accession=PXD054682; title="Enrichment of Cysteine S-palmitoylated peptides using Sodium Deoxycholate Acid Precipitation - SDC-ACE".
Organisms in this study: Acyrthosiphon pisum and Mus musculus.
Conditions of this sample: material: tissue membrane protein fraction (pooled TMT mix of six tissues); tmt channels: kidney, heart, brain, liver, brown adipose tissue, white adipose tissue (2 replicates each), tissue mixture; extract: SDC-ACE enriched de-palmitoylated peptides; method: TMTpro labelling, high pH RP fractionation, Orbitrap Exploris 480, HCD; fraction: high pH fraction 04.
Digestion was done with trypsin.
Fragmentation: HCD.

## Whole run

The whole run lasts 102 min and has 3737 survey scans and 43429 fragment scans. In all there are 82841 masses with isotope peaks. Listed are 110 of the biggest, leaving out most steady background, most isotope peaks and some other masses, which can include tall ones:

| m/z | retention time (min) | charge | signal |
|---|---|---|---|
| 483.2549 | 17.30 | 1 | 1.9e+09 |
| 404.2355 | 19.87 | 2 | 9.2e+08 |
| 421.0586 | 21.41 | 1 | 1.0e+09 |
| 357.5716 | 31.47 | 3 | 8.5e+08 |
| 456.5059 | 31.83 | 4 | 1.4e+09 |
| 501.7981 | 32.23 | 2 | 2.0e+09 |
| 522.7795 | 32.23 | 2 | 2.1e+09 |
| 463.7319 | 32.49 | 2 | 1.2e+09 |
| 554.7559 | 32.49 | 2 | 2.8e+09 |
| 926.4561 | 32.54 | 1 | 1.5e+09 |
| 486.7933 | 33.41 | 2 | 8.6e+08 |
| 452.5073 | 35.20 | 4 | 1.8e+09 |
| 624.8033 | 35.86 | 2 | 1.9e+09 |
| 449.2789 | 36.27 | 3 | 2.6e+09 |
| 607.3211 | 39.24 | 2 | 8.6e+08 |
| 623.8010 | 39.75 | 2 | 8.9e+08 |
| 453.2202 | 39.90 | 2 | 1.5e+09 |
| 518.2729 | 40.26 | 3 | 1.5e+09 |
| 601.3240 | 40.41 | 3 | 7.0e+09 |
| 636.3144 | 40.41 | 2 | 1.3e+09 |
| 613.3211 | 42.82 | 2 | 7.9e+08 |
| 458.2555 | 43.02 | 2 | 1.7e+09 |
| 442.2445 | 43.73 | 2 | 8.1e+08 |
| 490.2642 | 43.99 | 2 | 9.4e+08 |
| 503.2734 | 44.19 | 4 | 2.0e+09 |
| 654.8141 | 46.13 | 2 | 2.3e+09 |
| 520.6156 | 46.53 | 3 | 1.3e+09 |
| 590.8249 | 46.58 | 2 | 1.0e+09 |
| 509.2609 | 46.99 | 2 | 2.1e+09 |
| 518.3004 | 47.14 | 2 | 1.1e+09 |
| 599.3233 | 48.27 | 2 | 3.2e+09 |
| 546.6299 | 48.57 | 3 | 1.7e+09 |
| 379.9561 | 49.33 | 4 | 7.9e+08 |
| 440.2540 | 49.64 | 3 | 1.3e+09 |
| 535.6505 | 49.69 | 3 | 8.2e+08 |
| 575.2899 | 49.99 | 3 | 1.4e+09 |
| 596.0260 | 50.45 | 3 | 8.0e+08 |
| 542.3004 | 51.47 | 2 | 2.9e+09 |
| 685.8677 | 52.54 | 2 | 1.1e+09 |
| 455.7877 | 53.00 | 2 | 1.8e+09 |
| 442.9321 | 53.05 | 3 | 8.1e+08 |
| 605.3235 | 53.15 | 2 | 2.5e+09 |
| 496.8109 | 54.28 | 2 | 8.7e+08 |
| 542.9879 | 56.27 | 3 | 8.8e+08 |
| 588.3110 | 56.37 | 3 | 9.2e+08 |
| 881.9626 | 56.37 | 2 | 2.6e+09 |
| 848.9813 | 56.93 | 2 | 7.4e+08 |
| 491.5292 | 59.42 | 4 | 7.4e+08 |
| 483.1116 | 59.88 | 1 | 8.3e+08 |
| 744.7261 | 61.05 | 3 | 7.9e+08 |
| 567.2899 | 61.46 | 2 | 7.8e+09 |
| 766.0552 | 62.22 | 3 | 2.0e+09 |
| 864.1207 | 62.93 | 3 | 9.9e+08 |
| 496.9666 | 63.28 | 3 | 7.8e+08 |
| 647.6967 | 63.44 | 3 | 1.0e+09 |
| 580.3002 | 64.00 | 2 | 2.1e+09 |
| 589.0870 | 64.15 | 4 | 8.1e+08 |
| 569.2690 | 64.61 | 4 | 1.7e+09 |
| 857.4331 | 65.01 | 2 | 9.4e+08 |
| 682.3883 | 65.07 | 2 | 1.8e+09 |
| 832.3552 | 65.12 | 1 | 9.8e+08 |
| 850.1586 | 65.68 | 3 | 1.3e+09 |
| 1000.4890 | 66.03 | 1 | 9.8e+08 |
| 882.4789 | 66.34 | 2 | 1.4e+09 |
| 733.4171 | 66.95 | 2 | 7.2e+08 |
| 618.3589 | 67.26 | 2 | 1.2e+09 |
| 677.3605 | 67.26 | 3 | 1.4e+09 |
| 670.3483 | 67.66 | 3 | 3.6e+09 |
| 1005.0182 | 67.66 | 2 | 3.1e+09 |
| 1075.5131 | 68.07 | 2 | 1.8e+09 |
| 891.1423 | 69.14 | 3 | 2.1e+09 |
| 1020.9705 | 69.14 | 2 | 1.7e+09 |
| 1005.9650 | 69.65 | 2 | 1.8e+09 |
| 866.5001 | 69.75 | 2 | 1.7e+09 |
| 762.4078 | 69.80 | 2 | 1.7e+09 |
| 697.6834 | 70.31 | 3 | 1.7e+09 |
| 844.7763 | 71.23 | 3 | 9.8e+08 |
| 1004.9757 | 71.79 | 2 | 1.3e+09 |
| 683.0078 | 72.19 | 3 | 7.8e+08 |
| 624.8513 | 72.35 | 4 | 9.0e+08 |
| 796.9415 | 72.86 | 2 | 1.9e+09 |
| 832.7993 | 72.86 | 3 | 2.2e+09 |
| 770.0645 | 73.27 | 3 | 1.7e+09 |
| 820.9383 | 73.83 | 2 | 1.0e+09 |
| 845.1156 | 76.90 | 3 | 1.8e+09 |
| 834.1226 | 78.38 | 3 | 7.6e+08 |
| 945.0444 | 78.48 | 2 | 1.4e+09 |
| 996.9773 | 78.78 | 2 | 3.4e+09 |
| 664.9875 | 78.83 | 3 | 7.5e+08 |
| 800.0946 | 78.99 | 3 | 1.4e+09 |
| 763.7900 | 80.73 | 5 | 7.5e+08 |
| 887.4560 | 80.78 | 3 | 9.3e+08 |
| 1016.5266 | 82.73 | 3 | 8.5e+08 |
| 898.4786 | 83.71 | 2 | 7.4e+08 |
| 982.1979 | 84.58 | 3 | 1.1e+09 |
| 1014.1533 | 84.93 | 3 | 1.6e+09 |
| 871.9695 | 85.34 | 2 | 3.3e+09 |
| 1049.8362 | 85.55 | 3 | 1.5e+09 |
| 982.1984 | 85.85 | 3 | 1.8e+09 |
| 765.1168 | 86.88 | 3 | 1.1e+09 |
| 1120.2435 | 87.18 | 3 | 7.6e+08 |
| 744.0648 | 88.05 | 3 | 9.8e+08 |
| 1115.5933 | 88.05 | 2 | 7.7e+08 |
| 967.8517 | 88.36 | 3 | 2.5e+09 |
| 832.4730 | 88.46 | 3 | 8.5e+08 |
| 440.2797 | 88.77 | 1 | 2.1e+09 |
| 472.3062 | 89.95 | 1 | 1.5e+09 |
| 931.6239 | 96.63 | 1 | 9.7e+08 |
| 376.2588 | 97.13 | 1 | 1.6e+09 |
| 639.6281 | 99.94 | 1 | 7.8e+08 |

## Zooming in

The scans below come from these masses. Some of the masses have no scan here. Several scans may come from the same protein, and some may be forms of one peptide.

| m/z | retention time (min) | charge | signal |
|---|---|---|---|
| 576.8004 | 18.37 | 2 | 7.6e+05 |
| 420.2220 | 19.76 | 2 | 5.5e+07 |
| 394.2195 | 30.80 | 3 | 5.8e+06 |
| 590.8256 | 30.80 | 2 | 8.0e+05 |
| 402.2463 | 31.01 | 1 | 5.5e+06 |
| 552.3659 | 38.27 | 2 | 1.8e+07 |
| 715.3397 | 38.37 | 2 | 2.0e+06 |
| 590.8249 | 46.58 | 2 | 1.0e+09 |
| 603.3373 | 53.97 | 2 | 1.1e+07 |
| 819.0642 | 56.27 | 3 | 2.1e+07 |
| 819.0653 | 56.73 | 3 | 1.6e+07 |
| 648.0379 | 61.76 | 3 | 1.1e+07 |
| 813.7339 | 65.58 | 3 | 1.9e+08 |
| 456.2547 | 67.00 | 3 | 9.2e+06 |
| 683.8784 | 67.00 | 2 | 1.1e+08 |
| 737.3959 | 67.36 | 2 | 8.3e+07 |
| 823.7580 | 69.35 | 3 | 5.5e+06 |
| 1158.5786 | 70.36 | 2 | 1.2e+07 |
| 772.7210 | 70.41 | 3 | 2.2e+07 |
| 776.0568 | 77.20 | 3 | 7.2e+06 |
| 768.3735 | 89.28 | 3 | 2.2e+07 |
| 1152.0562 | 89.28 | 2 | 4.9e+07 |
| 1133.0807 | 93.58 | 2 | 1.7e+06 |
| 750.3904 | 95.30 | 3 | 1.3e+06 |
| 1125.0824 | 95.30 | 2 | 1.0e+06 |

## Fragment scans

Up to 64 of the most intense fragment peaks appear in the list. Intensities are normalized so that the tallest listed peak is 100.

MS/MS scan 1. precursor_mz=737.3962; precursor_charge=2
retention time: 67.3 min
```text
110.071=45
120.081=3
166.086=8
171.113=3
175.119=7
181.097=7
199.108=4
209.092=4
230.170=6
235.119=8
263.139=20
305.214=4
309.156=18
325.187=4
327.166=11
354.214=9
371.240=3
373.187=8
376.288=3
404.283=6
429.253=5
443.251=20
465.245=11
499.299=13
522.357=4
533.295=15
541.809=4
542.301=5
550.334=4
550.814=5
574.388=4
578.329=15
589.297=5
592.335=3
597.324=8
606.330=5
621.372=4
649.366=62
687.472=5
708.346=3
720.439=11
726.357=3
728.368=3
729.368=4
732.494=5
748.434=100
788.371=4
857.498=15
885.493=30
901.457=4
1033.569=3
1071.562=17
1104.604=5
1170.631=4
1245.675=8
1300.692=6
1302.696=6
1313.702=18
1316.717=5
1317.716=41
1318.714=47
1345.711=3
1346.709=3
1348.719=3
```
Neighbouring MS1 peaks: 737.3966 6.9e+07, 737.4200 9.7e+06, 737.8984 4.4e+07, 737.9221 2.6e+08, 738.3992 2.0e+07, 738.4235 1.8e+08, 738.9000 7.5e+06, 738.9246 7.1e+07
Interpretation: [+304.2071]-C[+57.0215]IAVHPTQPF - near certain
Explained peaks:
* 748.434 = b4
* 649.366 = b3
* 110.071 = H immonium
* 885.493 = b5
* 263.139 = y2
* 443.251 = b5^2
* 309.156 = int(PTQ-H2O)
* 578.329 = b2
* 857.498 = a5
* 533.295 = b7-H2O^2
* 465.245 = b1
* 327.166 = int(PTQ)
* 720.439 = a4
* 235.119 = int(HP)
* 166.086 = y1
* 373.187 = y3-H2O
* 597.324 = b8-H2O^2
* 181.097 = int(PT-H2O)
* 542.301 = b7^2
* 606.330 = b8^2
* 589.297 = y5
* 199.108 = int(PT)
* 305.214 = whole tag
* 550.334 = a2
* 621.372 = a3
* 171.113 = int(AV)
* 708.346 = y6-H2O
* 120.081 = F immonium
* 726.357 = y6

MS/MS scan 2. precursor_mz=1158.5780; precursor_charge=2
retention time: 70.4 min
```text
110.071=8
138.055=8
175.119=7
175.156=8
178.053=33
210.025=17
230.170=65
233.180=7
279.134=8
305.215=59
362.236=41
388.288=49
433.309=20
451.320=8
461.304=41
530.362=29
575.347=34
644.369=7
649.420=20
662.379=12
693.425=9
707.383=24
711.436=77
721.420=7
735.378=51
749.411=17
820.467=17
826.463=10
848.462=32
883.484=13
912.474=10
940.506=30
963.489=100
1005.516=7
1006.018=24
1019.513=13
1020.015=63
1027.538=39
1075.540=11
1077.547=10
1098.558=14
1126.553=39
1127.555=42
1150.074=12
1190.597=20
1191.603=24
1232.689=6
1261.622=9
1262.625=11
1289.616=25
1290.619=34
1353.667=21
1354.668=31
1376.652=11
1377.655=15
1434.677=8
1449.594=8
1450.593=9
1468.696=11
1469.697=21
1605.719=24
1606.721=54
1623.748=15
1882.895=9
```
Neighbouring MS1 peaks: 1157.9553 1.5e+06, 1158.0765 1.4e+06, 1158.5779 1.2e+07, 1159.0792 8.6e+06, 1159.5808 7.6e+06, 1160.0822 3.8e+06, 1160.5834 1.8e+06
Interpretation: [+304.2071]-GVNC[+57.0215]IDYYSGGDK[+304.2071]PY - near certain
Explained peaks:
* 963.489 = b6
* 711.436 = y3
* 305.215 = whole tag
* 735.378 = b4
* 1127.555 = b7 isotope
* 461.304 = b2
* 362.236 = b1
* 1126.553 = b7
* 1027.538 = y7
* 575.347 = b3
* 1290.619 = b8 isotope
* 848.462 = b5
* 1354.668 = y9 isotope
* 940.506 = y6
* 530.362 = int(K[+304.2071]P)
* 1289.616 = b8
* 1191.603 = y8 isotope
* 1605.719 = b12
* 707.383 = a4
* 1353.667 = y9
* 433.309 = a2
* 1190.597 = y8
* 820.467 = a5
* 1377.655 = b9 isotope
* 1098.558 = a7
* 883.484 = y5
* 1019.513 = b13^2
* 662.379 = int(GGDK[+304.2071])
* 1150.074 = precursor-NH3^2
* 1376.652 = b9
* 1262.625 = a8 isotope
* 1468.696 = y10
* 826.463 = y4
* 1261.622 = a8
* 693.425 = y3-H2O
* 279.134 = y2

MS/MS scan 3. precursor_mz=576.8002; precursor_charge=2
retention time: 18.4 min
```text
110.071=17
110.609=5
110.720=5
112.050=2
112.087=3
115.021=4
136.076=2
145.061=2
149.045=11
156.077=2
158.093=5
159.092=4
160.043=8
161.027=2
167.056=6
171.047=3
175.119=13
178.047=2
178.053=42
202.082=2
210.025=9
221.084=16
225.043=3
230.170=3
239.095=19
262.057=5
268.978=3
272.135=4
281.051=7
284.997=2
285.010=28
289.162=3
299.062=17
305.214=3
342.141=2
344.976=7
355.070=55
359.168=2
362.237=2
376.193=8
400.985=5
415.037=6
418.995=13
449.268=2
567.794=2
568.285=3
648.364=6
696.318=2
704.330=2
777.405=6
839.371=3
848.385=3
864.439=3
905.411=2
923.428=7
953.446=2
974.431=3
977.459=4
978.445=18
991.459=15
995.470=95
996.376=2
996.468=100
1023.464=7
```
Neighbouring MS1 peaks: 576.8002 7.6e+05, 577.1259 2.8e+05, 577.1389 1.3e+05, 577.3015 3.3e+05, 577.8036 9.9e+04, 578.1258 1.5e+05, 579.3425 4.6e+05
Interpretation: [+304.2071]-GSQAESNR - very likely
Explained peaks:
* 175.119 = y1
* 376.193 = y3
* 648.364 = b4
* 777.405 = b5
* 158.093 = y1-NH3
* 272.135 = y2-NH3
* 112.087 = R-NH3 immonium
* 864.439 = b6
* 568.285 = precursor-NH3^2
* 305.214 = whole tag
* 289.162 = y2
* 567.794 = precursor-H2O^2
* 362.237 = b1
* 359.168 = y3-NH3
* 449.268 = b2
* 704.330 = y6

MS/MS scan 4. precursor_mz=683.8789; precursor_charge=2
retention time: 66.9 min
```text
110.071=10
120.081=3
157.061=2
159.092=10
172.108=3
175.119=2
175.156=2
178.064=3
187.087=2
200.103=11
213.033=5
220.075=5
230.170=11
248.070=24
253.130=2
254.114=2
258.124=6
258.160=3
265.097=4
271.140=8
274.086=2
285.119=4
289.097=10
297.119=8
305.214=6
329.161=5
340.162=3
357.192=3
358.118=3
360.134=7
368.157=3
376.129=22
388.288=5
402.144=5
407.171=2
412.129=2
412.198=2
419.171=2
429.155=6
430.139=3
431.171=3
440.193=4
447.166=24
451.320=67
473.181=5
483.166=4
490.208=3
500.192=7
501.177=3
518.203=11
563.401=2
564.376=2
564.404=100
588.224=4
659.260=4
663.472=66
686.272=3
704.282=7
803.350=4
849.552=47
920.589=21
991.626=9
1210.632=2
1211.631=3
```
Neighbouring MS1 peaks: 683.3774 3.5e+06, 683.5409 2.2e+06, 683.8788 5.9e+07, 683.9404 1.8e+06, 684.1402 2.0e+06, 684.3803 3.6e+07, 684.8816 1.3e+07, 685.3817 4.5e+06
Interpretation: SC[+57.0215]QAAWVLK[+304.2071] - near certain
Explained peaks:
* 564.404 = y2
* 451.320 = y1
* 663.472 = y3
* 849.552 = y4
* 248.070 = b2
* 447.166 = b4
* 376.129 = b3
* 920.589 = y5
* 518.203 = b5
* 200.103 = int(QA)
* 289.097 = int(C[+57.0215]Q)
* 159.092 = W immonium
* 991.626 = y6
* 271.140 = int(QAA)
* 704.282 = b6
* 360.134 = int(C[+57.0215]QA)
* 500.192 = b5-H2O
* 305.214 = whole tag
* 429.155 = b4-H2O
* 258.124 = int(AW)
* 329.161 = int(AAW)
* 220.075 = a2
* 803.350 = b7
* 172.108 = int(QA-CO)
* 431.171 = int(C[+57.0215]QAA)
* 430.139 = b4-NH3
* 490.208 = a5
* 686.272 = b6-H2O
* 501.177 = b5-NH3
* 357.192 = int(AWV)
* 358.118 = b3-H2O
* 419.171 = a4

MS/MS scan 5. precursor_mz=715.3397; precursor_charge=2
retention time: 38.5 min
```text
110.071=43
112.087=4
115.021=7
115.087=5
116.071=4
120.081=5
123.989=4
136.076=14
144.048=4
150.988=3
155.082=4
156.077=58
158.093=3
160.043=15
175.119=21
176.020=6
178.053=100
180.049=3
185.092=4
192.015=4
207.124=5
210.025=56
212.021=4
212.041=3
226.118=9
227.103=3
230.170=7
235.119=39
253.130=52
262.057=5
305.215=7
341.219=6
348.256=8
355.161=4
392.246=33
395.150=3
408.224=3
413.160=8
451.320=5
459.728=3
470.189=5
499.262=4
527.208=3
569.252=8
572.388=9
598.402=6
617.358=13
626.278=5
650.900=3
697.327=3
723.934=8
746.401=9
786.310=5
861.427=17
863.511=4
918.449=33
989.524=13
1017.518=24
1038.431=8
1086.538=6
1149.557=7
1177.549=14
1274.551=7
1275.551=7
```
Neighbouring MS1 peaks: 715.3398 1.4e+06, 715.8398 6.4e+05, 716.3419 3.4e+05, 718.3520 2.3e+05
Interpretation: [+304.2071]-SPQEDGVC[+57.0215]PH - near certain
Explained peaks:
* 156.077 = y1
* 253.130 = y2
* 110.071 = H immonium
* 235.119 = y2-H2O
* 918.449 = b6
* 392.246 = b1
* 1017.518 = b7
* 861.427 = b5
* 1177.549 = b8
* 617.358 = b3
* 989.524 = a7
* 746.401 = b4
* 226.118 = int(PQ)
* 413.160 = y3
* 569.252 = y5
* 1038.431 = y9
* 305.215 = whole tag
* 1149.557 = a8
* 470.189 = int(PQED)
* 626.278 = int(PQEDGV)
* 355.161 = int(PQE)
* 395.150 = y3-H2O
* 527.208 = int(PQEDG)

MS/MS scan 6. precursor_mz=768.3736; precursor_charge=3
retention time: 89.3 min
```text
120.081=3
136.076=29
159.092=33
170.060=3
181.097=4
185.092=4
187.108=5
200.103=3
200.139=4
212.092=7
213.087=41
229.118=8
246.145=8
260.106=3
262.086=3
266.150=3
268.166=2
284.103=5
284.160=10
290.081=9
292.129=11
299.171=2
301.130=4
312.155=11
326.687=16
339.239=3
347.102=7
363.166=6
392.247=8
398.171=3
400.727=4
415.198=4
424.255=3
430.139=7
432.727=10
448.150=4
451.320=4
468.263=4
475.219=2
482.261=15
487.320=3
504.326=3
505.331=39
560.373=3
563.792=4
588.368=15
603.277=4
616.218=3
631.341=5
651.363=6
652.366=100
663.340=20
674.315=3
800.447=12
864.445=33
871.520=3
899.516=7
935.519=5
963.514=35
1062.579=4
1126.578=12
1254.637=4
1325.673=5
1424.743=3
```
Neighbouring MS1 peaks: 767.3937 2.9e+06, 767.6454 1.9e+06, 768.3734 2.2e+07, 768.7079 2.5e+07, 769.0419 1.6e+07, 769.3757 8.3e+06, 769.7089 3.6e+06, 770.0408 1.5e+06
Interpretation: [+304.2071]-SLM[+15.9949]PDVYQAVC[+57.0215]EGTWNL - near certain
Explained peaks:
* 652.366 = b3
* 213.087 = int(PD)
* 505.331 = b2
* 963.514 = b6
* 864.445 = b5
* 159.092 = W immonium
* 136.076 = Y immonium
* 588.368 = b3-CH4SO
* 800.447 = b5-CH4SO
* 1126.578 = b7
* 312.155 = int(PDV)
* 292.129 = int(YQ)
* 290.081 = int(C[+57.0215]E)
* 392.247 = b1
* 246.145 = y2
* 229.118 = y2-NH3
* 347.102 = int(C[+57.0215]EG)
* 899.516 = b6-CH4SO
* 363.166 = int(YQA)
* 935.519 = a6
* 1325.673 = b9
* 301.130 = int(WN)
* 603.277 = int(PDVYQ)
* 185.092 = int(PD-CO)
* 1254.637 = b8
* 448.150 = int(C[+57.0215]EGT)
* 1062.579 = b7-CH4SO
* 415.198 = y3-NH3
* 1424.743 = b10
* 674.315 = int(PDVYQA)
* 262.086 = int(C[+57.0215]E-CO)
* 200.103 = int(QA)
* 487.320 = b2-H2O
* 260.106 = int(VC[+57.0215])
* 299.171 = int(QAV)
* 475.219 = int(PDVY)

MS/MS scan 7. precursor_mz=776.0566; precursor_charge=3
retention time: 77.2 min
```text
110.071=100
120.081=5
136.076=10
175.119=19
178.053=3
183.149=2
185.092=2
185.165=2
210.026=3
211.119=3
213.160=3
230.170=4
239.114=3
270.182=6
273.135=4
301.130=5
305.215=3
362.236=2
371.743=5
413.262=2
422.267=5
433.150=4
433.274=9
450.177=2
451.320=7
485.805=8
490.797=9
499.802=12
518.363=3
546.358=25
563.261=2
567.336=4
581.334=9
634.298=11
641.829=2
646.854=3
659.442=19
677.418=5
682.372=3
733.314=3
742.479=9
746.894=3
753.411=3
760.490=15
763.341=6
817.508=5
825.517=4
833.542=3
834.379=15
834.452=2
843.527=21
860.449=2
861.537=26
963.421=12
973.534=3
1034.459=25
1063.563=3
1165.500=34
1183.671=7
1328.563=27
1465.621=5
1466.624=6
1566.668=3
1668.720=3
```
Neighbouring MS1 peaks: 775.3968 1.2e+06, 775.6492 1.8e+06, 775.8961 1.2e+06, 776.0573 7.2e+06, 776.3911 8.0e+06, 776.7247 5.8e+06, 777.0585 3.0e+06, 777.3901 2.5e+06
Interpretation: [+304.2071]-GALLTTHYMAEAEALC[+57.0215]DR - near certain
Explained peaks:
* 110.071 = H immonium
* 1165.500 = y10
* 1328.563 = y11
* 861.537 = b6
* 1034.459 = y9
* 546.358 = b3
* 843.527 = b6-H2O
* 659.442 = b4
* 175.119 = y1
* 834.379 = y7
* 760.490 = b5
* 963.421 = y8
* 499.802 = b7^2
* 634.298 = y5
* 136.076 = Y immonium
* 742.479 = b5-H2O
* 490.797 = b7-H2O^2
* 581.334 = b8^2
* 433.274 = b2
* 763.341 = y6
* 1466.624 = y12 isotope
* 1465.621 = y12
* 301.130 = int(HY)
* 273.135 = int(HY-CO)
* 433.150 = y3-NH3
* 646.854 = b9^2
* 211.119 = int(TH-CO)
* 305.215 = whole tag
* 682.372 = b10^2
* 746.894 = b11^2
* 239.114 = int(TH)
* 1566.668 = y13
* 518.363 = a3
* 833.542 = a6
* 733.314 = y12^2
* 563.261 = y4
* 450.177 = y3
* 362.236 = b1

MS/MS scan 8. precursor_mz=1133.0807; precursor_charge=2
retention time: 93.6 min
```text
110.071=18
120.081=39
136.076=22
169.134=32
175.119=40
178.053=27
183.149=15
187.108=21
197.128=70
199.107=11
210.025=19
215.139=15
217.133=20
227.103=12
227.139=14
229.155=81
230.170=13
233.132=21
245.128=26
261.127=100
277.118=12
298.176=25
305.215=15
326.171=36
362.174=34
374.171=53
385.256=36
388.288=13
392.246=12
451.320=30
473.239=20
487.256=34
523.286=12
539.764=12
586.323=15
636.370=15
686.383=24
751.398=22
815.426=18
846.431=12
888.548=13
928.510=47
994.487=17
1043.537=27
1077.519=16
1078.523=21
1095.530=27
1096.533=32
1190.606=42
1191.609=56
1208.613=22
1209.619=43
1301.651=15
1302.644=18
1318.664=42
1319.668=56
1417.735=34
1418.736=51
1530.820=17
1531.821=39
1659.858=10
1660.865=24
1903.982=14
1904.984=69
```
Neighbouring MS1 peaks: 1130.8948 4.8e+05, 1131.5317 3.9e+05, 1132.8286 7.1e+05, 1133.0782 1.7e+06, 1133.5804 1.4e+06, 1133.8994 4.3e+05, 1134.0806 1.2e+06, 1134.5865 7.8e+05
Interpretation: M[+15.9949]LTPFELVQFDIETAEPLR - near certain
Explained peaks:
* 261.127 = b2
* 197.128 = b2-CH4SO
* 1191.609 = y10 isotope
* 1319.668 = y11 isotope
* 374.171 = int(PFE)
* 1418.736 = y12 isotope
* 928.510 = y8
* 1318.664 = y11
* 1190.606 = y10
* 175.119 = y1
* 120.081 = F immonium
* 385.256 = y3
* 362.174 = b3
* 1417.735 = y12
* 487.256 = int(PFEL)
* 1043.537 = y9
* 298.176 = b3-CH4SO
* 686.383 = y6
* 233.132 = a2
* 815.426 = y7
* 1530.820 = y13
* 586.323 = int(PFELV)
* 1903.982 = y16
* 1659.858 = y14

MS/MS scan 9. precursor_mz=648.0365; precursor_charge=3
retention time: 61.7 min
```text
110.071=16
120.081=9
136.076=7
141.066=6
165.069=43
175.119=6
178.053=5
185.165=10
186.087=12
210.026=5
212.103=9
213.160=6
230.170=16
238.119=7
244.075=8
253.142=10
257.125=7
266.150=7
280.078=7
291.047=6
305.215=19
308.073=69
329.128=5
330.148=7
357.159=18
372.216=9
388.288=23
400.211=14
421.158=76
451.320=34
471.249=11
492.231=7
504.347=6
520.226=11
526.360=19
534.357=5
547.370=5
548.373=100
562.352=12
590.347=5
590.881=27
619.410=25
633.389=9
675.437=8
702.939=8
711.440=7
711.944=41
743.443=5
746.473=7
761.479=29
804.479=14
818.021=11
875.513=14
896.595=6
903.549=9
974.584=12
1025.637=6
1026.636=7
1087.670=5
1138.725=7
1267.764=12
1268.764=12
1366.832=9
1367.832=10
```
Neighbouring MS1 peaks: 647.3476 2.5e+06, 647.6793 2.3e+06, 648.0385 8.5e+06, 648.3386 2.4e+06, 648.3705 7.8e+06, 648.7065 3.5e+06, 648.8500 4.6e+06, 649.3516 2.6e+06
Interpretation: M[+15.9949]C[+57.0215]LVEIEK[+304.2071]APK[+304.2071] - near certain
Explained peaks:
* 548.373 = y2
* 421.158 = b3
* 308.073 = b2
* 711.944 = y7^2
* 451.320 = y1
* 761.479 = y8^2
* 590.881 = y5^2
* 619.410 = y3
* 305.215 = whole tag
* 526.360 = y4^2
* 357.159 = b3-CH4SO
* 804.479 = int(EIEK[+304.2071])
* 562.352 = int(EK[+304.2071])
* 818.021 = y9^2
* 520.226 = b4
* 185.165 = int(LV-CO)
* 633.389 = int(EK[+304.2071]A)
* 244.075 = b2-CH4SO
* 675.437 = int(IEK[+304.2071])
* 702.939 = y7-H2O^2
* 492.231 = a4
* 746.473 = int(IEK[+304.2071]A)
* 280.078 = a2
* 213.160 = int(LV)
* 504.347 = int(K[+304.2071]A)
* 534.357 = int(EK[+304.2071]-CO)

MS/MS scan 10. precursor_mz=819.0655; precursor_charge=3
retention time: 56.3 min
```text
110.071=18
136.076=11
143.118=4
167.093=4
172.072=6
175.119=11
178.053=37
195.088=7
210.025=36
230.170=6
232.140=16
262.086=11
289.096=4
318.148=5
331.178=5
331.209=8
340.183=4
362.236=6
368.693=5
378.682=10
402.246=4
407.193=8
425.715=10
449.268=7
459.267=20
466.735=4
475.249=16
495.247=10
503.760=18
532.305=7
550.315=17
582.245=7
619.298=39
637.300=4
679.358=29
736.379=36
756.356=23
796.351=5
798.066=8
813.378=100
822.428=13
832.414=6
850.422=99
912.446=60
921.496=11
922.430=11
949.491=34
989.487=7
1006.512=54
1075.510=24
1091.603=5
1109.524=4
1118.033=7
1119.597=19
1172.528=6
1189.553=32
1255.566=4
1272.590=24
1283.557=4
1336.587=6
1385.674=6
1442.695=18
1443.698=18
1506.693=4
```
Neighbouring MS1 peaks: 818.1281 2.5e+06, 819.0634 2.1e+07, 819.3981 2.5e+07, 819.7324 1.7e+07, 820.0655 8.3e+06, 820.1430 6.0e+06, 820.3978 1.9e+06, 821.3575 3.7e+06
Interpretation: [+304.2071]-GSTEGNVGLM[+15.9949]NYVGHC[+57.0215]GAVGR - near certain
Explained peaks:
* 813.378 = y8
* 850.422 = b6
* 912.446 = y9
* 1006.512 = b8
* 619.298 = y6
* 736.379 = b5
* 949.491 = b7
* 1189.553 = y11
* 679.358 = b4
* 1272.590 = y12-CH4SO
* 1075.510 = y10
* 756.356 = y7
* 459.267 = y5
* 1119.597 = b9
* 1443.698 = y14-CH4SO isotope
* 110.071 = H immonium
* 1442.695 = y14-CH4SO
* 550.315 = b3
* 232.140 = y2
* 822.428 = a6
* 262.086 = int(M[+15.9949]N)
* 136.076 = Y immonium
* 921.496 = a7
* 175.119 = y1
* 378.682 = y7^2
* 407.193 = y8^2
* 331.209 = y3
* 449.268 = b2
* 989.487 = b8-NH3
* 532.305 = b3-H2O
* 195.088 = int(GH)
* 362.236 = b1
* 1172.528 = y11-NH3
* 832.414 = b6-H2O
* 172.072 = int(GN)
* 1336.587 = y12
* 1385.674 = y13-CH4SO
* 796.351 = y8-NH3
* 1091.603 = a9
* 318.148 = int(GLM[+15.9949])
* 1506.693 = y14
* 402.246 = y4
* 167.093 = int(GH-CO)
* 289.096 = int(C[+57.0215]GA)

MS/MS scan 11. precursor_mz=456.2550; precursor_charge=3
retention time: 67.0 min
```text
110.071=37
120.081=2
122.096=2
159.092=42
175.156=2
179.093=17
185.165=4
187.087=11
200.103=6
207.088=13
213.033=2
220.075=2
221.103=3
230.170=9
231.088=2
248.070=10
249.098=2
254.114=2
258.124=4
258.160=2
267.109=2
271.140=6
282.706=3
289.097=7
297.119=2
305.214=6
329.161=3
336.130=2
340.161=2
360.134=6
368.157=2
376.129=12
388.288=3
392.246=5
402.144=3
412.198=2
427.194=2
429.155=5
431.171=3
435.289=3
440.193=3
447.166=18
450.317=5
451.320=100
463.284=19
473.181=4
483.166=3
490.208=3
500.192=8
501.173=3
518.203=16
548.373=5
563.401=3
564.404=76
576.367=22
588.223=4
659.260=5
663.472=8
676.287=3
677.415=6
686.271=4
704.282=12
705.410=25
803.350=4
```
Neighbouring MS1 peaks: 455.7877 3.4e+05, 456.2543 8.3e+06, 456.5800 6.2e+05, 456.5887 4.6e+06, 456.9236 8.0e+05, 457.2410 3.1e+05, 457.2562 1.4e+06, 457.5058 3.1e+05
The same neutral mass as scan 4, at another charge and at about the same time. The peaks in common include scan 4's b3, b4, b5, b6, b7, y1, y2 and y3.
Interpretation: SC[+57.0215]QAAWVLK[+304.2071] - near certain
Explained peaks:
* 451.320 = y1
* 564.404 = y2
* 159.092 = W immonium
* 447.166 = b4
* 518.203 = b5
* 704.282 = b6
* 376.129 = b3
* 248.070 = b2
* 663.472 = y3
* 500.192 = b5-H2O
* 289.097 = int(C[+57.0215]Q)
* 360.134 = int(C[+57.0215]QA)
* 200.103 = int(QA)
* 305.214 = whole tag
* 271.140 = int(QAA)
* 429.155 = b4-H2O
* 258.124 = int(AW)
* 686.271 = b6-H2O
* 803.350 = b7
* 282.706 = y2^2
* 490.208 = a5
* 676.287 = a6
* 431.171 = int(C[+57.0215]QAA)
* 329.161 = int(AAW)
* 501.173 = b5-NH3
* 220.075 = a2

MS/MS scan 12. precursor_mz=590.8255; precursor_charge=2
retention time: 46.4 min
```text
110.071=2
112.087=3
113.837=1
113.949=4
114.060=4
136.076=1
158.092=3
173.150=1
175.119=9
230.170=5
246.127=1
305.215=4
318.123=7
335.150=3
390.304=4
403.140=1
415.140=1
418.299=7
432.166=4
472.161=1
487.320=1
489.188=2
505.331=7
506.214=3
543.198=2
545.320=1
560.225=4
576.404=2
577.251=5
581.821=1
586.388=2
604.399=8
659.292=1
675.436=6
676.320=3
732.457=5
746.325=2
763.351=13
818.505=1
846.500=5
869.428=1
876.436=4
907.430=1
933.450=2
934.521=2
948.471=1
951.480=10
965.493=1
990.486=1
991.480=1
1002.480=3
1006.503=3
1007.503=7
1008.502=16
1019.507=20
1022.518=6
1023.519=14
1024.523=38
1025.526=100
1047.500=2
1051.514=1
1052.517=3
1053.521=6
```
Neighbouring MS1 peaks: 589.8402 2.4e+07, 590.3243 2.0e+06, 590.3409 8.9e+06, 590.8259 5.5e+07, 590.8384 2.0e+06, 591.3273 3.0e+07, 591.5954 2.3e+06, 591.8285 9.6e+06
Interpretation: [+304.2071]-LSVAGNC[+57.0215]R - near certain
Explained peaks:
* 763.351 = y7
* 175.119 = y1
* 604.399 = b3
* 418.299 = b1
* 505.331 = b2
* 318.123 = y2-NH3
* 675.436 = b4
* 732.457 = b5
* 846.500 = b6
* 577.251 = y5
* 305.215 = whole tag
* 432.166 = y3-NH3
* 560.225 = y5-NH3
* 390.304 = a1
* 158.092 = y1-NH3
* 506.214 = y4
* 676.320 = y6
* 112.087 = R-NH3 immonium
* 335.150 = y2
* 489.188 = y4-NH3
* 746.325 = y7-NH3
* 586.388 = b3-H2O
* 576.404 = a3
* 818.505 = a6
* 487.320 = b2-H2O
* 581.821 = precursor-H2O^2
* 403.140 = int(AGNC[+57.0215])
* 659.292 = y6-NH3

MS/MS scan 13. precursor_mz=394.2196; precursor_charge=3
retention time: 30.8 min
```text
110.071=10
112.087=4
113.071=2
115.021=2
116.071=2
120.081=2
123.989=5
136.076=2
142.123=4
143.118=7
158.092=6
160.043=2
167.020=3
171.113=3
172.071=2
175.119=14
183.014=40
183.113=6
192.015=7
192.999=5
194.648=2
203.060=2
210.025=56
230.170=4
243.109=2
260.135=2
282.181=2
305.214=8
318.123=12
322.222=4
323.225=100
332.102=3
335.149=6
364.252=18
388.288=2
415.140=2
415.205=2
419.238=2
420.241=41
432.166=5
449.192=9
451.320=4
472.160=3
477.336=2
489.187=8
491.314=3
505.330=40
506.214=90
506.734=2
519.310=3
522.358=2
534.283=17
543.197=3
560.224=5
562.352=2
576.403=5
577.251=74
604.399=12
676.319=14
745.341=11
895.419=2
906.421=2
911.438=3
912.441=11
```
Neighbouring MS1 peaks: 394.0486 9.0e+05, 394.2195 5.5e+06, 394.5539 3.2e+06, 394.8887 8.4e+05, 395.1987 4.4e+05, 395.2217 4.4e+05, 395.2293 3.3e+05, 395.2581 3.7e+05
Same neutral mass as scan 12, in a different charge state, but 16 min earlier. Recurring here: scan 12's b2, b3, y1, y2, y4, y5 and y6.
Interpretation: [+304.2071]-LSVAGNC[+57.0215]R - near certain
Explained peaks:
* 506.214 = y4
* 577.251 = y5
* 505.330 = b2
* 175.119 = y1
* 676.319 = y6
* 318.123 = y2-NH3
* 604.399 = b3
* 745.341 = y7-H2O
* 449.192 = y3
* 305.214 = whole tag
* 489.187 = y4-NH3
* 143.118 = int(VA-CO)
* 158.092 = y1-NH3
* 335.149 = y2
* 432.166 = y3-NH3
* 576.403 = a3
* 560.224 = y5-NH3
* 112.087 = R-NH3 immonium
* 171.113 = int(VA)
* 332.102 = int(GNC[+57.0215])
* 172.071 = int(GN)
* 477.336 = a2
* 243.109 = int(AGN)

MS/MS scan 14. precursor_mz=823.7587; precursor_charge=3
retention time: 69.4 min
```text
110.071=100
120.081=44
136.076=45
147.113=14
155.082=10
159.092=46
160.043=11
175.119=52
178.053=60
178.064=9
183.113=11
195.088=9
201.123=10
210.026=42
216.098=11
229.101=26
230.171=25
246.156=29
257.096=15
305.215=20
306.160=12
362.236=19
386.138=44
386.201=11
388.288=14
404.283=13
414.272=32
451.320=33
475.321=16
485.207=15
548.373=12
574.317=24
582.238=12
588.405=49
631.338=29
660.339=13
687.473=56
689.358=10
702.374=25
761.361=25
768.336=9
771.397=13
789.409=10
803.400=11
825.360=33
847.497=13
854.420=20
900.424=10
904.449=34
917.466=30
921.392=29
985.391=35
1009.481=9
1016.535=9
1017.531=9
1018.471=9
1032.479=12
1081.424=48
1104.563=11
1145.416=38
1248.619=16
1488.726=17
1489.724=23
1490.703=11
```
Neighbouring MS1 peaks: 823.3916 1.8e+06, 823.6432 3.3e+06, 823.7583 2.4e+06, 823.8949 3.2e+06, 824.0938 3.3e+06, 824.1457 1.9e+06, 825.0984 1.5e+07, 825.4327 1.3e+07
Interpretation: [+304.2071]-VALVC[+57.0215]TGSEGSSITNSQLDAR - near certain
Explained peaks:
* 687.473 = b4
* 175.119 = y1
* 588.405 = b3
* 904.449 = y8
* 246.156 = y2
* 761.361 = y15^2
* 305.215 = whole tag
* 475.321 = b2
* 1248.619 = y12
* 404.283 = b1
* 847.497 = b5
* 1104.563 = y10
* 803.400 = y7
* 689.358 = y6
* 1017.531 = y9

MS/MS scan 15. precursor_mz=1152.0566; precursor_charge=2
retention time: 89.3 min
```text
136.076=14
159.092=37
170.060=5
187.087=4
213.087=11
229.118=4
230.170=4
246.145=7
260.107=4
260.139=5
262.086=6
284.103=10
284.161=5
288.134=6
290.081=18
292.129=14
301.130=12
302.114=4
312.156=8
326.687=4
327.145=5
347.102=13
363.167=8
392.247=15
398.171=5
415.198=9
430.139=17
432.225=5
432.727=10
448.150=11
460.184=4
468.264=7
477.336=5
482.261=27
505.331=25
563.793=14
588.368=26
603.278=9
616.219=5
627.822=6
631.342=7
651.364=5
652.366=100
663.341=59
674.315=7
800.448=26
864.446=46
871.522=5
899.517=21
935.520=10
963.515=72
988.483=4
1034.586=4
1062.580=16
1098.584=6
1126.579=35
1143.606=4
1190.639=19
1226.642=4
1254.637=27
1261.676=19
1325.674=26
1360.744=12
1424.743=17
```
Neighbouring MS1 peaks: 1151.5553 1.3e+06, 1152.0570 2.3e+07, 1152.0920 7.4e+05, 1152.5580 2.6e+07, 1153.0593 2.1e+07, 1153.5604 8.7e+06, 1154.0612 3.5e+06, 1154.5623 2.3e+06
The same neutral mass as scan 6, in a different charge state and at about the same time. Shared peaks include scan 6's b3, b5, b6, b7, b8, b9, b10 and y2.
Interpretation: [+304.2071]-SLM[+15.9949]PDVYQAVC[+57.0215]EGTWNL - near certain
Explained peaks:
* 652.366 = b3
* 963.515 = b6
* 864.446 = b5
* 159.092 = W immonium
* 1126.579 = b7
* 1254.637 = b8
* 1325.674 = b9
* 588.368 = b3-CH4SO
* 800.448 = b5-CH4SO
* 505.331 = b2
* 899.517 = b6-CH4SO
* 1190.639 = b8-CH4SO
* 1261.676 = b9-CH4SO
* 290.081 = int(C[+57.0215]E)
* 1424.743 = b10
* 1062.580 = b7-CH4SO
* 392.247 = b1
* 136.076 = Y immonium
* 292.129 = int(YQ)
* 347.102 = int(C[+57.0215]EG)
* 1360.744 = b10-CH4SO
* 301.130 = int(WN)
* 213.087 = int(PD)
* 448.150 = int(C[+57.0215]EGT)
* 935.520 = a6
* 415.198 = y3-NH3
* 603.278 = int(PDVYQ)
* 312.156 = int(PDV)
* 363.167 = int(YQA)
* 674.315 = int(PDVYQA)
* 246.145 = y2
* 262.086 = int(C[+57.0215]E-CO)
* 288.134 = int(TW)
* 1098.584 = a7
* 432.225 = y3
* 260.139 = int(TW-CO)
* 477.336 = a2
* 229.118 = y2-NH3
* 260.107 = int(VC[+57.0215])
* 1226.642 = a8
* 460.184 = int(AVC[+57.0215]E)

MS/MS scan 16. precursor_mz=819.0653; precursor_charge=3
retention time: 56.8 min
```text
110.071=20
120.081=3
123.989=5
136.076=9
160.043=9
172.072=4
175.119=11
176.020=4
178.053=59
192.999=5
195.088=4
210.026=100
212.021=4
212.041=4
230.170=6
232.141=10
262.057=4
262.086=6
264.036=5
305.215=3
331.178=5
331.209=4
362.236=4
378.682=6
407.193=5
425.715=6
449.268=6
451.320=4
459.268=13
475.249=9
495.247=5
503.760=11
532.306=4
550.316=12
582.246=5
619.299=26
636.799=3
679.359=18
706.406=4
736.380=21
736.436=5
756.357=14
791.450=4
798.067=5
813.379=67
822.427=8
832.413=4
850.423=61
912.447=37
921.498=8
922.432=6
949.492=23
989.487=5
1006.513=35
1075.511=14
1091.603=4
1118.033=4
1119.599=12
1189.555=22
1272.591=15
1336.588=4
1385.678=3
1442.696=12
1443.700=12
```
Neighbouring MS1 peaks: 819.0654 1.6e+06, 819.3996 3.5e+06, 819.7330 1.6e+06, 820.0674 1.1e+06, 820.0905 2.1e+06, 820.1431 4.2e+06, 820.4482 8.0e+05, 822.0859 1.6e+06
Same precursor as scan 10. The peaks in common include scan 10's y7, y7^2, y8, y8^2, y9, y10, y11 and y12.
Interpretation: [+304.2071]-GSTEGNVGLM[+15.9949]NYVGHC[+57.0215]GAVGR - near certain
Explained peaks:
* 813.379 = y8
* 850.423 = b6
* 912.447 = y9
* 1006.513 = b8
* 619.299 = y6
* 949.492 = b7
* 1189.555 = y11
* 736.380 = b5
* 110.071 = H immonium
* 679.359 = b4
* 1272.591 = y12-CH4SO
* 756.357 = y7
* 1075.511 = y10
* 459.268 = y5
* 1443.700 = y14-CH4SO isotope
* 550.316 = b3
* 1442.696 = y14-CH4SO
* 1119.599 = b9
* 175.119 = y1
* 232.141 = y2
* 136.076 = Y immonium
* 921.498 = a7
* 822.427 = a6
* 378.682 = y7^2
* 262.086 = int(M[+15.9949]N)
* 449.268 = b2
* 407.193 = y8^2
* 989.487 = b8-NH3
* 331.209 = y3
* 172.072 = int(GN)
* 1336.588 = y12
* 362.236 = b1
* 532.306 = b3-H2O
* 832.413 = b6-H2O
* 195.088 = int(GH)
* 1091.603 = a9
* 1385.678 = y13-CH4SO
* 305.215 = whole tag

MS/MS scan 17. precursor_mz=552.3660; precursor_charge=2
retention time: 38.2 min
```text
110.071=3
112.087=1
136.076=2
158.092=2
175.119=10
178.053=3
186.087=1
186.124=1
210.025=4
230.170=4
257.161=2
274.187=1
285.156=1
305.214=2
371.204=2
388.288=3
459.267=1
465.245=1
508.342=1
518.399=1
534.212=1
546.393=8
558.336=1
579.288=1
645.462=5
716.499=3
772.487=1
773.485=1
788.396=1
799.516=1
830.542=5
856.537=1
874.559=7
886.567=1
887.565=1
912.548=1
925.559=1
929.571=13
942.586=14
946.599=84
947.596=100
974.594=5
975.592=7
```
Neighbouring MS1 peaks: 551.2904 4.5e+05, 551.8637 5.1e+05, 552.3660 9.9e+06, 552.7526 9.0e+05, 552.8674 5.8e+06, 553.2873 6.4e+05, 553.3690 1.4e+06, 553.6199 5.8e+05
Interpretation: K[+304.2071]LVANVR - likely; or [+304.2071]-KLVANVR - long shot
Explained peaks (top candidate):
* 175.119 = y1
* 546.393 = b2
* 645.462 = b3
* 830.542 = b5
* 716.499 = b4
* 305.214 = whole tag
* 371.204 = y3-NH3
* 257.161 = y2-NH3
* 158.092 = y1-NH3
* 274.187 = y2
* 558.336 = y5
* 518.399 = a2
* 459.267 = y4
* 112.087 = R-NH3 immonium

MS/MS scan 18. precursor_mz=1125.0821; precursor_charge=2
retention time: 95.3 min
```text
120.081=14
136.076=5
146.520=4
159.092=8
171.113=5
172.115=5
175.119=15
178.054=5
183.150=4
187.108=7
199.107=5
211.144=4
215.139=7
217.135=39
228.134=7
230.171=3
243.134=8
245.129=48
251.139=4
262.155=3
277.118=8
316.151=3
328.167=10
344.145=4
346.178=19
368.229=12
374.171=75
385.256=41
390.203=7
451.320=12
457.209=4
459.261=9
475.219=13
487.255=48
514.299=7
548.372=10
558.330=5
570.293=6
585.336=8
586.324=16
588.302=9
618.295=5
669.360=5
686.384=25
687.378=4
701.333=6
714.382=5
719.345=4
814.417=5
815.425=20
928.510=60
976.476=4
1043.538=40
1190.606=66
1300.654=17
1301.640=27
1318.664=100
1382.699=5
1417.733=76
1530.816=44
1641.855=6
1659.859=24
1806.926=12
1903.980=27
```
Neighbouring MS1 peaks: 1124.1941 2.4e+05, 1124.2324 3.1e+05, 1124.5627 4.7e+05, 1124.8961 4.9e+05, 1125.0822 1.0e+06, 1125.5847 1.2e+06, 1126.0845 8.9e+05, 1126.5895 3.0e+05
Compared with scan 8, this peptide measures about 16.00 Da lighter. Shared peaks include that scan's y8, y9, y10, y11, y12, y13, y14 and y16. Moved by the same mass: that scan's b2 to 245.129, b3 to 346.178.
Interpretation: MLTPFELVQFDIETAEPLR - near certain
Explained peaks:
* 1318.664 = y11
* 1417.733 = y12
* 374.171 = int(PFE)
* 1190.606 = y10
* 928.510 = y8
* 487.255 = int(PFEL)
* 245.129 = b2
* 1530.816 = y13
* 385.256 = y3
* 1043.538 = y9
* 217.135 = a2
* 1301.640 = y11-NH3
* 1903.980 = y16
* 686.384 = y6
* 1659.859 = y14
* 815.425 = y7
* 346.178 = b3
* 1300.654 = y11-H2O
* 586.324 = int(PFELV)
* 175.119 = y1
* 120.081 = F immonium
* 475.219 = int(TPFE)
* 368.229 = y3-NH3
* 1806.926 = y15
* 328.167 = b3-H2O
* 459.261 = int(LTPF)
* 585.336 = y5
* 243.134 = int(EL)
* 277.118 = int(FE)
* 514.299 = y4
* 228.134 = int(VQ)
* 390.203 = int(FEL)
* 215.139 = int(LT)
* 1641.855 = y14-H2O
* 701.333 = b6-H2O
* 199.107 = int(TP)
* 669.360 = y6-NH3
* 714.382 = int(PFELVQ)
* 814.417 = b7-H2O
* 171.113 = int(TP-CO)
* 211.144 = int(PL)
* 719.345 = b6
* 183.150 = int(PL-CO)

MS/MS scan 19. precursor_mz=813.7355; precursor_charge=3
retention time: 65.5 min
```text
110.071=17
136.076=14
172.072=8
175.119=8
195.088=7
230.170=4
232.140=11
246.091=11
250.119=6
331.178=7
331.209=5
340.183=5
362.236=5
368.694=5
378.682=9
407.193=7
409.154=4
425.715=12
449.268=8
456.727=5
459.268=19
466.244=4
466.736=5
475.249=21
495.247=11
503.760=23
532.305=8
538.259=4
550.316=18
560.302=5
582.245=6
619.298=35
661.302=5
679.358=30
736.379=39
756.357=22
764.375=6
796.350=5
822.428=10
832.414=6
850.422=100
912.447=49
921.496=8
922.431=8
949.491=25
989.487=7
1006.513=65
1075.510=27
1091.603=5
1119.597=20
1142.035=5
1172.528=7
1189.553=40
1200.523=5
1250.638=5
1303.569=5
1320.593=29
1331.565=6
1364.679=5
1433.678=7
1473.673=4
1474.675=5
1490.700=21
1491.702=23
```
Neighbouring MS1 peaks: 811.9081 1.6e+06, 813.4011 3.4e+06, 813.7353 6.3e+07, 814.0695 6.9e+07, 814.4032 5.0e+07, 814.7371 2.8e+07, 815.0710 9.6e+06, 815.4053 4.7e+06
Relative to scan 16, the neutral mass is about 15.99 Da lighter. Recurring here: that scan's y5, y6, y7, y7^2, y8^2, y9, y10 and y11. Shifted by that mass: scan 16's y12 to 1320.593.
Interpretation: [+304.2071]-GSTEGNVGLMNYVGHC[+57.0215]GAVGR - near certain
Explained peaks:
* 850.422 = b6
* 1006.513 = b8
* 912.447 = y9
* 1189.553 = y11
* 736.379 = b5
* 619.298 = y6
* 679.358 = b4
* 1320.593 = y12
* 1075.510 = y10
* 949.491 = b7
* 1491.702 = y14 isotope
* 756.357 = y7
* 1490.700 = y14
* 1119.597 = b9
* 459.268 = y5
* 550.316 = b3
* 110.071 = H immonium
* 136.076 = Y immonium
* 232.140 = y2
* 246.091 = int(MN)
* 822.428 = a6
* 378.682 = y7^2
* 175.119 = y1
* 449.268 = b2
* 532.305 = b3-H2O
* 921.496 = a7
* 172.072 = int(GN)
* 989.487 = b8-NH3
* 1172.528 = y11-NH3
* 195.088 = int(GH)
* 1433.678 = y13
* 407.193 = y8^2
* 832.414 = b6-H2O
* 1250.638 = b10
* 1091.603 = a9
* 1303.569 = y12-NH3
* 796.350 = y8-NH3
* 362.236 = b1
* 331.209 = y3
* 456.727 = y9^2
* 1364.679 = b11
* 1474.675 = y14-NH3 isotope
* 409.154 = int(MNY)
* 538.259 = y10^2
* 1473.673 = y14-NH3

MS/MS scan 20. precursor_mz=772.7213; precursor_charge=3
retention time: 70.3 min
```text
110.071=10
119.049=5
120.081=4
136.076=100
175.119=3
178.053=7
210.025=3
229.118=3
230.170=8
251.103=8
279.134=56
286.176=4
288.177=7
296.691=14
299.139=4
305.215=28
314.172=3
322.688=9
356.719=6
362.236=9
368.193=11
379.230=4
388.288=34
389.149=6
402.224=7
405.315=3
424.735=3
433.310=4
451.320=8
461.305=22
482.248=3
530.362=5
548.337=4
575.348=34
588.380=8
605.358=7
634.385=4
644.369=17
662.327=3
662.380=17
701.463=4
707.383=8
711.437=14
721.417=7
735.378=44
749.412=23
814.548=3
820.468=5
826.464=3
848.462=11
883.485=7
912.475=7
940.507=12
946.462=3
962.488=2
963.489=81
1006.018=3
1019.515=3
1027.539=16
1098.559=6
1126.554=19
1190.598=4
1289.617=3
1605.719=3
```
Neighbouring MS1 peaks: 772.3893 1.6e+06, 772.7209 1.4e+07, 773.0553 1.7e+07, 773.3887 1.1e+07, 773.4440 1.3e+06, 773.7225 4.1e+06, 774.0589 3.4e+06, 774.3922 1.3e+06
The same neutral mass as scan 2, at another charge and at about the same time. Shared peaks include that scan's b13^2, y2, y3, y4, y5, y6, y7 and y8.
Interpretation: [+304.2071]-GVNC[+57.0215]IDYYSGGDK[+304.2071]PY - near certain
Explained peaks:
* 136.076 = Y immonium
* 963.489 = b6
* 279.134 = y2
* 735.378 = b4
* 575.348 = b3
* 305.215 = whole tag
* 461.305 = b2
* 1126.554 = b7
* 662.380 = int(GGDK[+304.2071])
* 1027.539 = y7
* 711.437 = y3
* 940.507 = y6
* 848.462 = b5
* 362.236 = b1
* 707.383 = a4
* 251.103 = int(YS)
* 883.485 = y5
* 605.358 = int(GDK[+304.2071])
* 1098.559 = a7
* 389.149 = int(C[+57.0215]ID)
* 820.468 = a5
* 530.362 = int(K[+304.2071]P)
* 1190.598 = y8
* 548.337 = int(DK[+304.2071])
* 433.310 = a2
* 1019.515 = b13^2
* 229.118 = int(ID)
* 826.464 = y4
* 1605.719 = b12
* 1289.617 = b8
* 946.462 = b6-NH3

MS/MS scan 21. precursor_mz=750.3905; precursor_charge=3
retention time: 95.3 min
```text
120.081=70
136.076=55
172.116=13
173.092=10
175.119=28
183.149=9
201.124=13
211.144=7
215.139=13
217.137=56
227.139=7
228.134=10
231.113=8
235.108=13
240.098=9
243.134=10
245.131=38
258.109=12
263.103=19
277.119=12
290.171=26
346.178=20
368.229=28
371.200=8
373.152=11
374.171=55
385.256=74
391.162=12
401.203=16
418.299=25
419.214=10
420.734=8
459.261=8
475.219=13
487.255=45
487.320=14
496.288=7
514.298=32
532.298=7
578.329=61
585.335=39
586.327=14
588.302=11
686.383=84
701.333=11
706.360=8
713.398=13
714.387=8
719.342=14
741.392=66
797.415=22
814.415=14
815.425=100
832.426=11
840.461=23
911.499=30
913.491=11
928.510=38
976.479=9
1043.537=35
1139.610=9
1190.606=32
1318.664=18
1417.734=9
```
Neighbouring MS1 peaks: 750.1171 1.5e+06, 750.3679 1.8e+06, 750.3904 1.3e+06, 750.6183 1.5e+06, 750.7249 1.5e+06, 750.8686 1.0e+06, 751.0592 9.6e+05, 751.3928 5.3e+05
The same neutral mass as scan 18, at another charge and at about the same time. Shared peaks include that scan's y5, y6, y7, y8, y9, y10, y11 and y12.
Interpretation: MLTPFELVQFDIETAEPLR - near certain
Explained peaks:
* 815.425 = y7
* 686.383 = y6
* 385.256 = y3
* 120.081 = F immonium
* 217.137 = a2
* 374.171 = int(PFE)
* 487.255 = int(PFEL)
* 585.335 = y5
* 245.131 = b2
* 928.510 = y8
* 1043.537 = y9
* 514.298 = y4
* 1190.606 = y10
* 175.119 = y1
* 368.229 = y3-NH3
* 797.415 = y7-H2O
* 346.178 = b3
* 263.103 = int(FD)
* 1318.664 = y11
* 719.342 = b6
* 586.327 = int(PFELV)
* 814.415 = b7-H2O
* 235.108 = int(FD-CO)
* 215.139 = int(LT)
* 475.219 = int(TPFE)
* 391.162 = int(QFD)
* 277.119 = int(FE)
* 913.491 = b8-H2O
* 832.426 = b7
* 701.333 = b6-H2O
* 243.134 = int(EL)
* 173.092 = int(TA)
* 228.134 = int(VQ)
* 183.149 = int(PL-CO)
* 1417.734 = y12
* 714.387 = int(PFELVQ)
* 459.261 = int(LTPF)
* 211.144 = int(PL)
* 496.288 = y4-H2O

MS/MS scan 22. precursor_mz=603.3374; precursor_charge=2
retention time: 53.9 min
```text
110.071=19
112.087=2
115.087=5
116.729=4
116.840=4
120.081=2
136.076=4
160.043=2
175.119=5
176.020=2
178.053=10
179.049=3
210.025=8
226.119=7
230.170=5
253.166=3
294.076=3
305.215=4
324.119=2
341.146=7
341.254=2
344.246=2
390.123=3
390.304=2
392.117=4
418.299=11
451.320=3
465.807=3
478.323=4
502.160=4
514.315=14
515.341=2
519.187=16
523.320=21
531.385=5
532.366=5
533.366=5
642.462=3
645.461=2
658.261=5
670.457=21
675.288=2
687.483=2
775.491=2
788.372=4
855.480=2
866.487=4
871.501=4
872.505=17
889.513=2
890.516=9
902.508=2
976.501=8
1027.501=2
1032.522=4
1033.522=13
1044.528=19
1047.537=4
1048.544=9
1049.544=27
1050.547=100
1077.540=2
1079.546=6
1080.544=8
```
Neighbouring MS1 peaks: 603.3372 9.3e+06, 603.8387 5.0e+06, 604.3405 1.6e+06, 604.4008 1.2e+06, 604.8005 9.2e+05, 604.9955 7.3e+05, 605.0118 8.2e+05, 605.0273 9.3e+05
Interpretation: [+304.2071]-LLRPQDC[+57.0215] - near certain
Explained peaks:
* 670.457 = b3-NH3
* 519.187 = y4
* 514.315 = b6^2
* 418.299 = b1
* 531.385 = b2
* 658.261 = y5-NH3
* 305.215 = whole tag
* 502.160 = y4-NH3
* 788.372 = y6
* 294.076 = y2
* 179.049 = y1
* 675.288 = y5
* 390.304 = a1
* 112.087 = R-NH3 immonium
* 687.483 = b3

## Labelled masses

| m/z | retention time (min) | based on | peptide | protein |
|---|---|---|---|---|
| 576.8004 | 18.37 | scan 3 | [+304.2071]-GSQAESNR | Slc27a5 |
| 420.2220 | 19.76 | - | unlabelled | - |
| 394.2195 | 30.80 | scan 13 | [+304.2071]-LSVAGNC[+57.0215]R | Ndufs1 |
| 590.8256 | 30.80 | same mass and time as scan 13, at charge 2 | [+304.2071]-LSVAGNC[+57.0215]R | Ndufs1 |
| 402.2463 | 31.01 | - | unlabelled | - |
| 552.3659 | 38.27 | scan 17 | K[+304.2071]LVANVR (uncertain) | Slc27a5, if the peptide is right |
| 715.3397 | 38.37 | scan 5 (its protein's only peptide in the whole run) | [+304.2071]-SPQEDGVC[+57.0215]PH | Snx8 (rests on one peptide) |
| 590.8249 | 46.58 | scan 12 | [+304.2071]-LSVAGNC[+57.0215]R | Ndufs1 |
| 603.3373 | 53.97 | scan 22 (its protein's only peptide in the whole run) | [+304.2071]-LLRPQDC[+57.0215] | Uap1l1 (rests on one peptide) |
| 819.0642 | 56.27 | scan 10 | [+304.2071]-GSTEGNVGLM[+15.9949]NYVGHC[+57.0215]GAVGR | Slc27a5 |
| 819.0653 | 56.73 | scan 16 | [+304.2071]-GSTEGNVGLM[+15.9949]NYVGHC[+57.0215]GAVGR | Slc27a5 |
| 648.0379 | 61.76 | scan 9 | M[+15.9949]C[+57.0215]LVEIEK[+304.2071]APK[+304.2071] | Ndufs1 |
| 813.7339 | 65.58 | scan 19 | [+304.2071]-GSTEGNVGLMNYVGHC[+57.0215]GAVGR | Slc27a5 |
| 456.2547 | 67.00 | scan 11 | SC[+57.0215]QAAWVLK[+304.2071] | Slc27a5 |
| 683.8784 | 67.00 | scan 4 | SC[+57.0215]QAAWVLK[+304.2071] | Slc27a5 |
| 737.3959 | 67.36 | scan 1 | [+304.2071]-C[+57.0215]IAVHPTQPF | Copb2 |
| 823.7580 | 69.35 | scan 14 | [+304.2071]-VALVC[+57.0215]TGSEGSSITNSQLDAR | Slc27a5 |
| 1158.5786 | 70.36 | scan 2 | [+304.2071]-GVNC[+57.0215]IDYYSGGDK[+304.2071]PY | Copb2 |
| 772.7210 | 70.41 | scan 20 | [+304.2071]-GVNC[+57.0215]IDYYSGGDK[+304.2071]PY | Copb2 |
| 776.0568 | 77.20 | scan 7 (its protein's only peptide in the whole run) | [+304.2071]-GALLTTHYMAEAEALC[+57.0215]DR | Abca8b (rests on one peptide) |
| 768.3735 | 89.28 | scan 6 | [+304.2071]-SLM[+15.9949]PDVYQAVC[+57.0215]EGTWNL | Slc27a5 |
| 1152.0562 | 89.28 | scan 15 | [+304.2071]-SLM[+15.9949]PDVYQAVC[+57.0215]EGTWNL | Slc27a5 |
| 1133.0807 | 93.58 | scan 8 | M[+15.9949]LTPFELVQFDIETAEPLR | Slc27a5 |
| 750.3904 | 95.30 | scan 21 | MLTPFELVQFDIETAEPLR | Slc27a5 |
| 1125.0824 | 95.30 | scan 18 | MLTPFELVQFDIETAEPLR | Slc27a5 |

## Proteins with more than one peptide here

- Scans 1, 2 and 20: 2 peptides of Coatomer subunit beta' (Copb2, O55029). These scans cover residues 104-113 and 187-201 of its 905 residues.
- Scans 3, 4, 6, 8, 10, 11, 14, 15, 16, 18, 19 and 21: 6 peptides of Long-chain fatty acid transport protein 5 (Slc27a5, Q4LDG0). These scans cover residues 130-159, 432-452, 459-477, 509-516 and 673-689 of its 689 residues. Scan 17 may belong here too.
- Scans 9, 12 and 13: 2 peptides of NADH-ubiquinone oxidoreductase 75 kDa subunit, mitochondrial (Ndufs1, Q91VD9). These scans cover residues 69-87 of its 727 residues.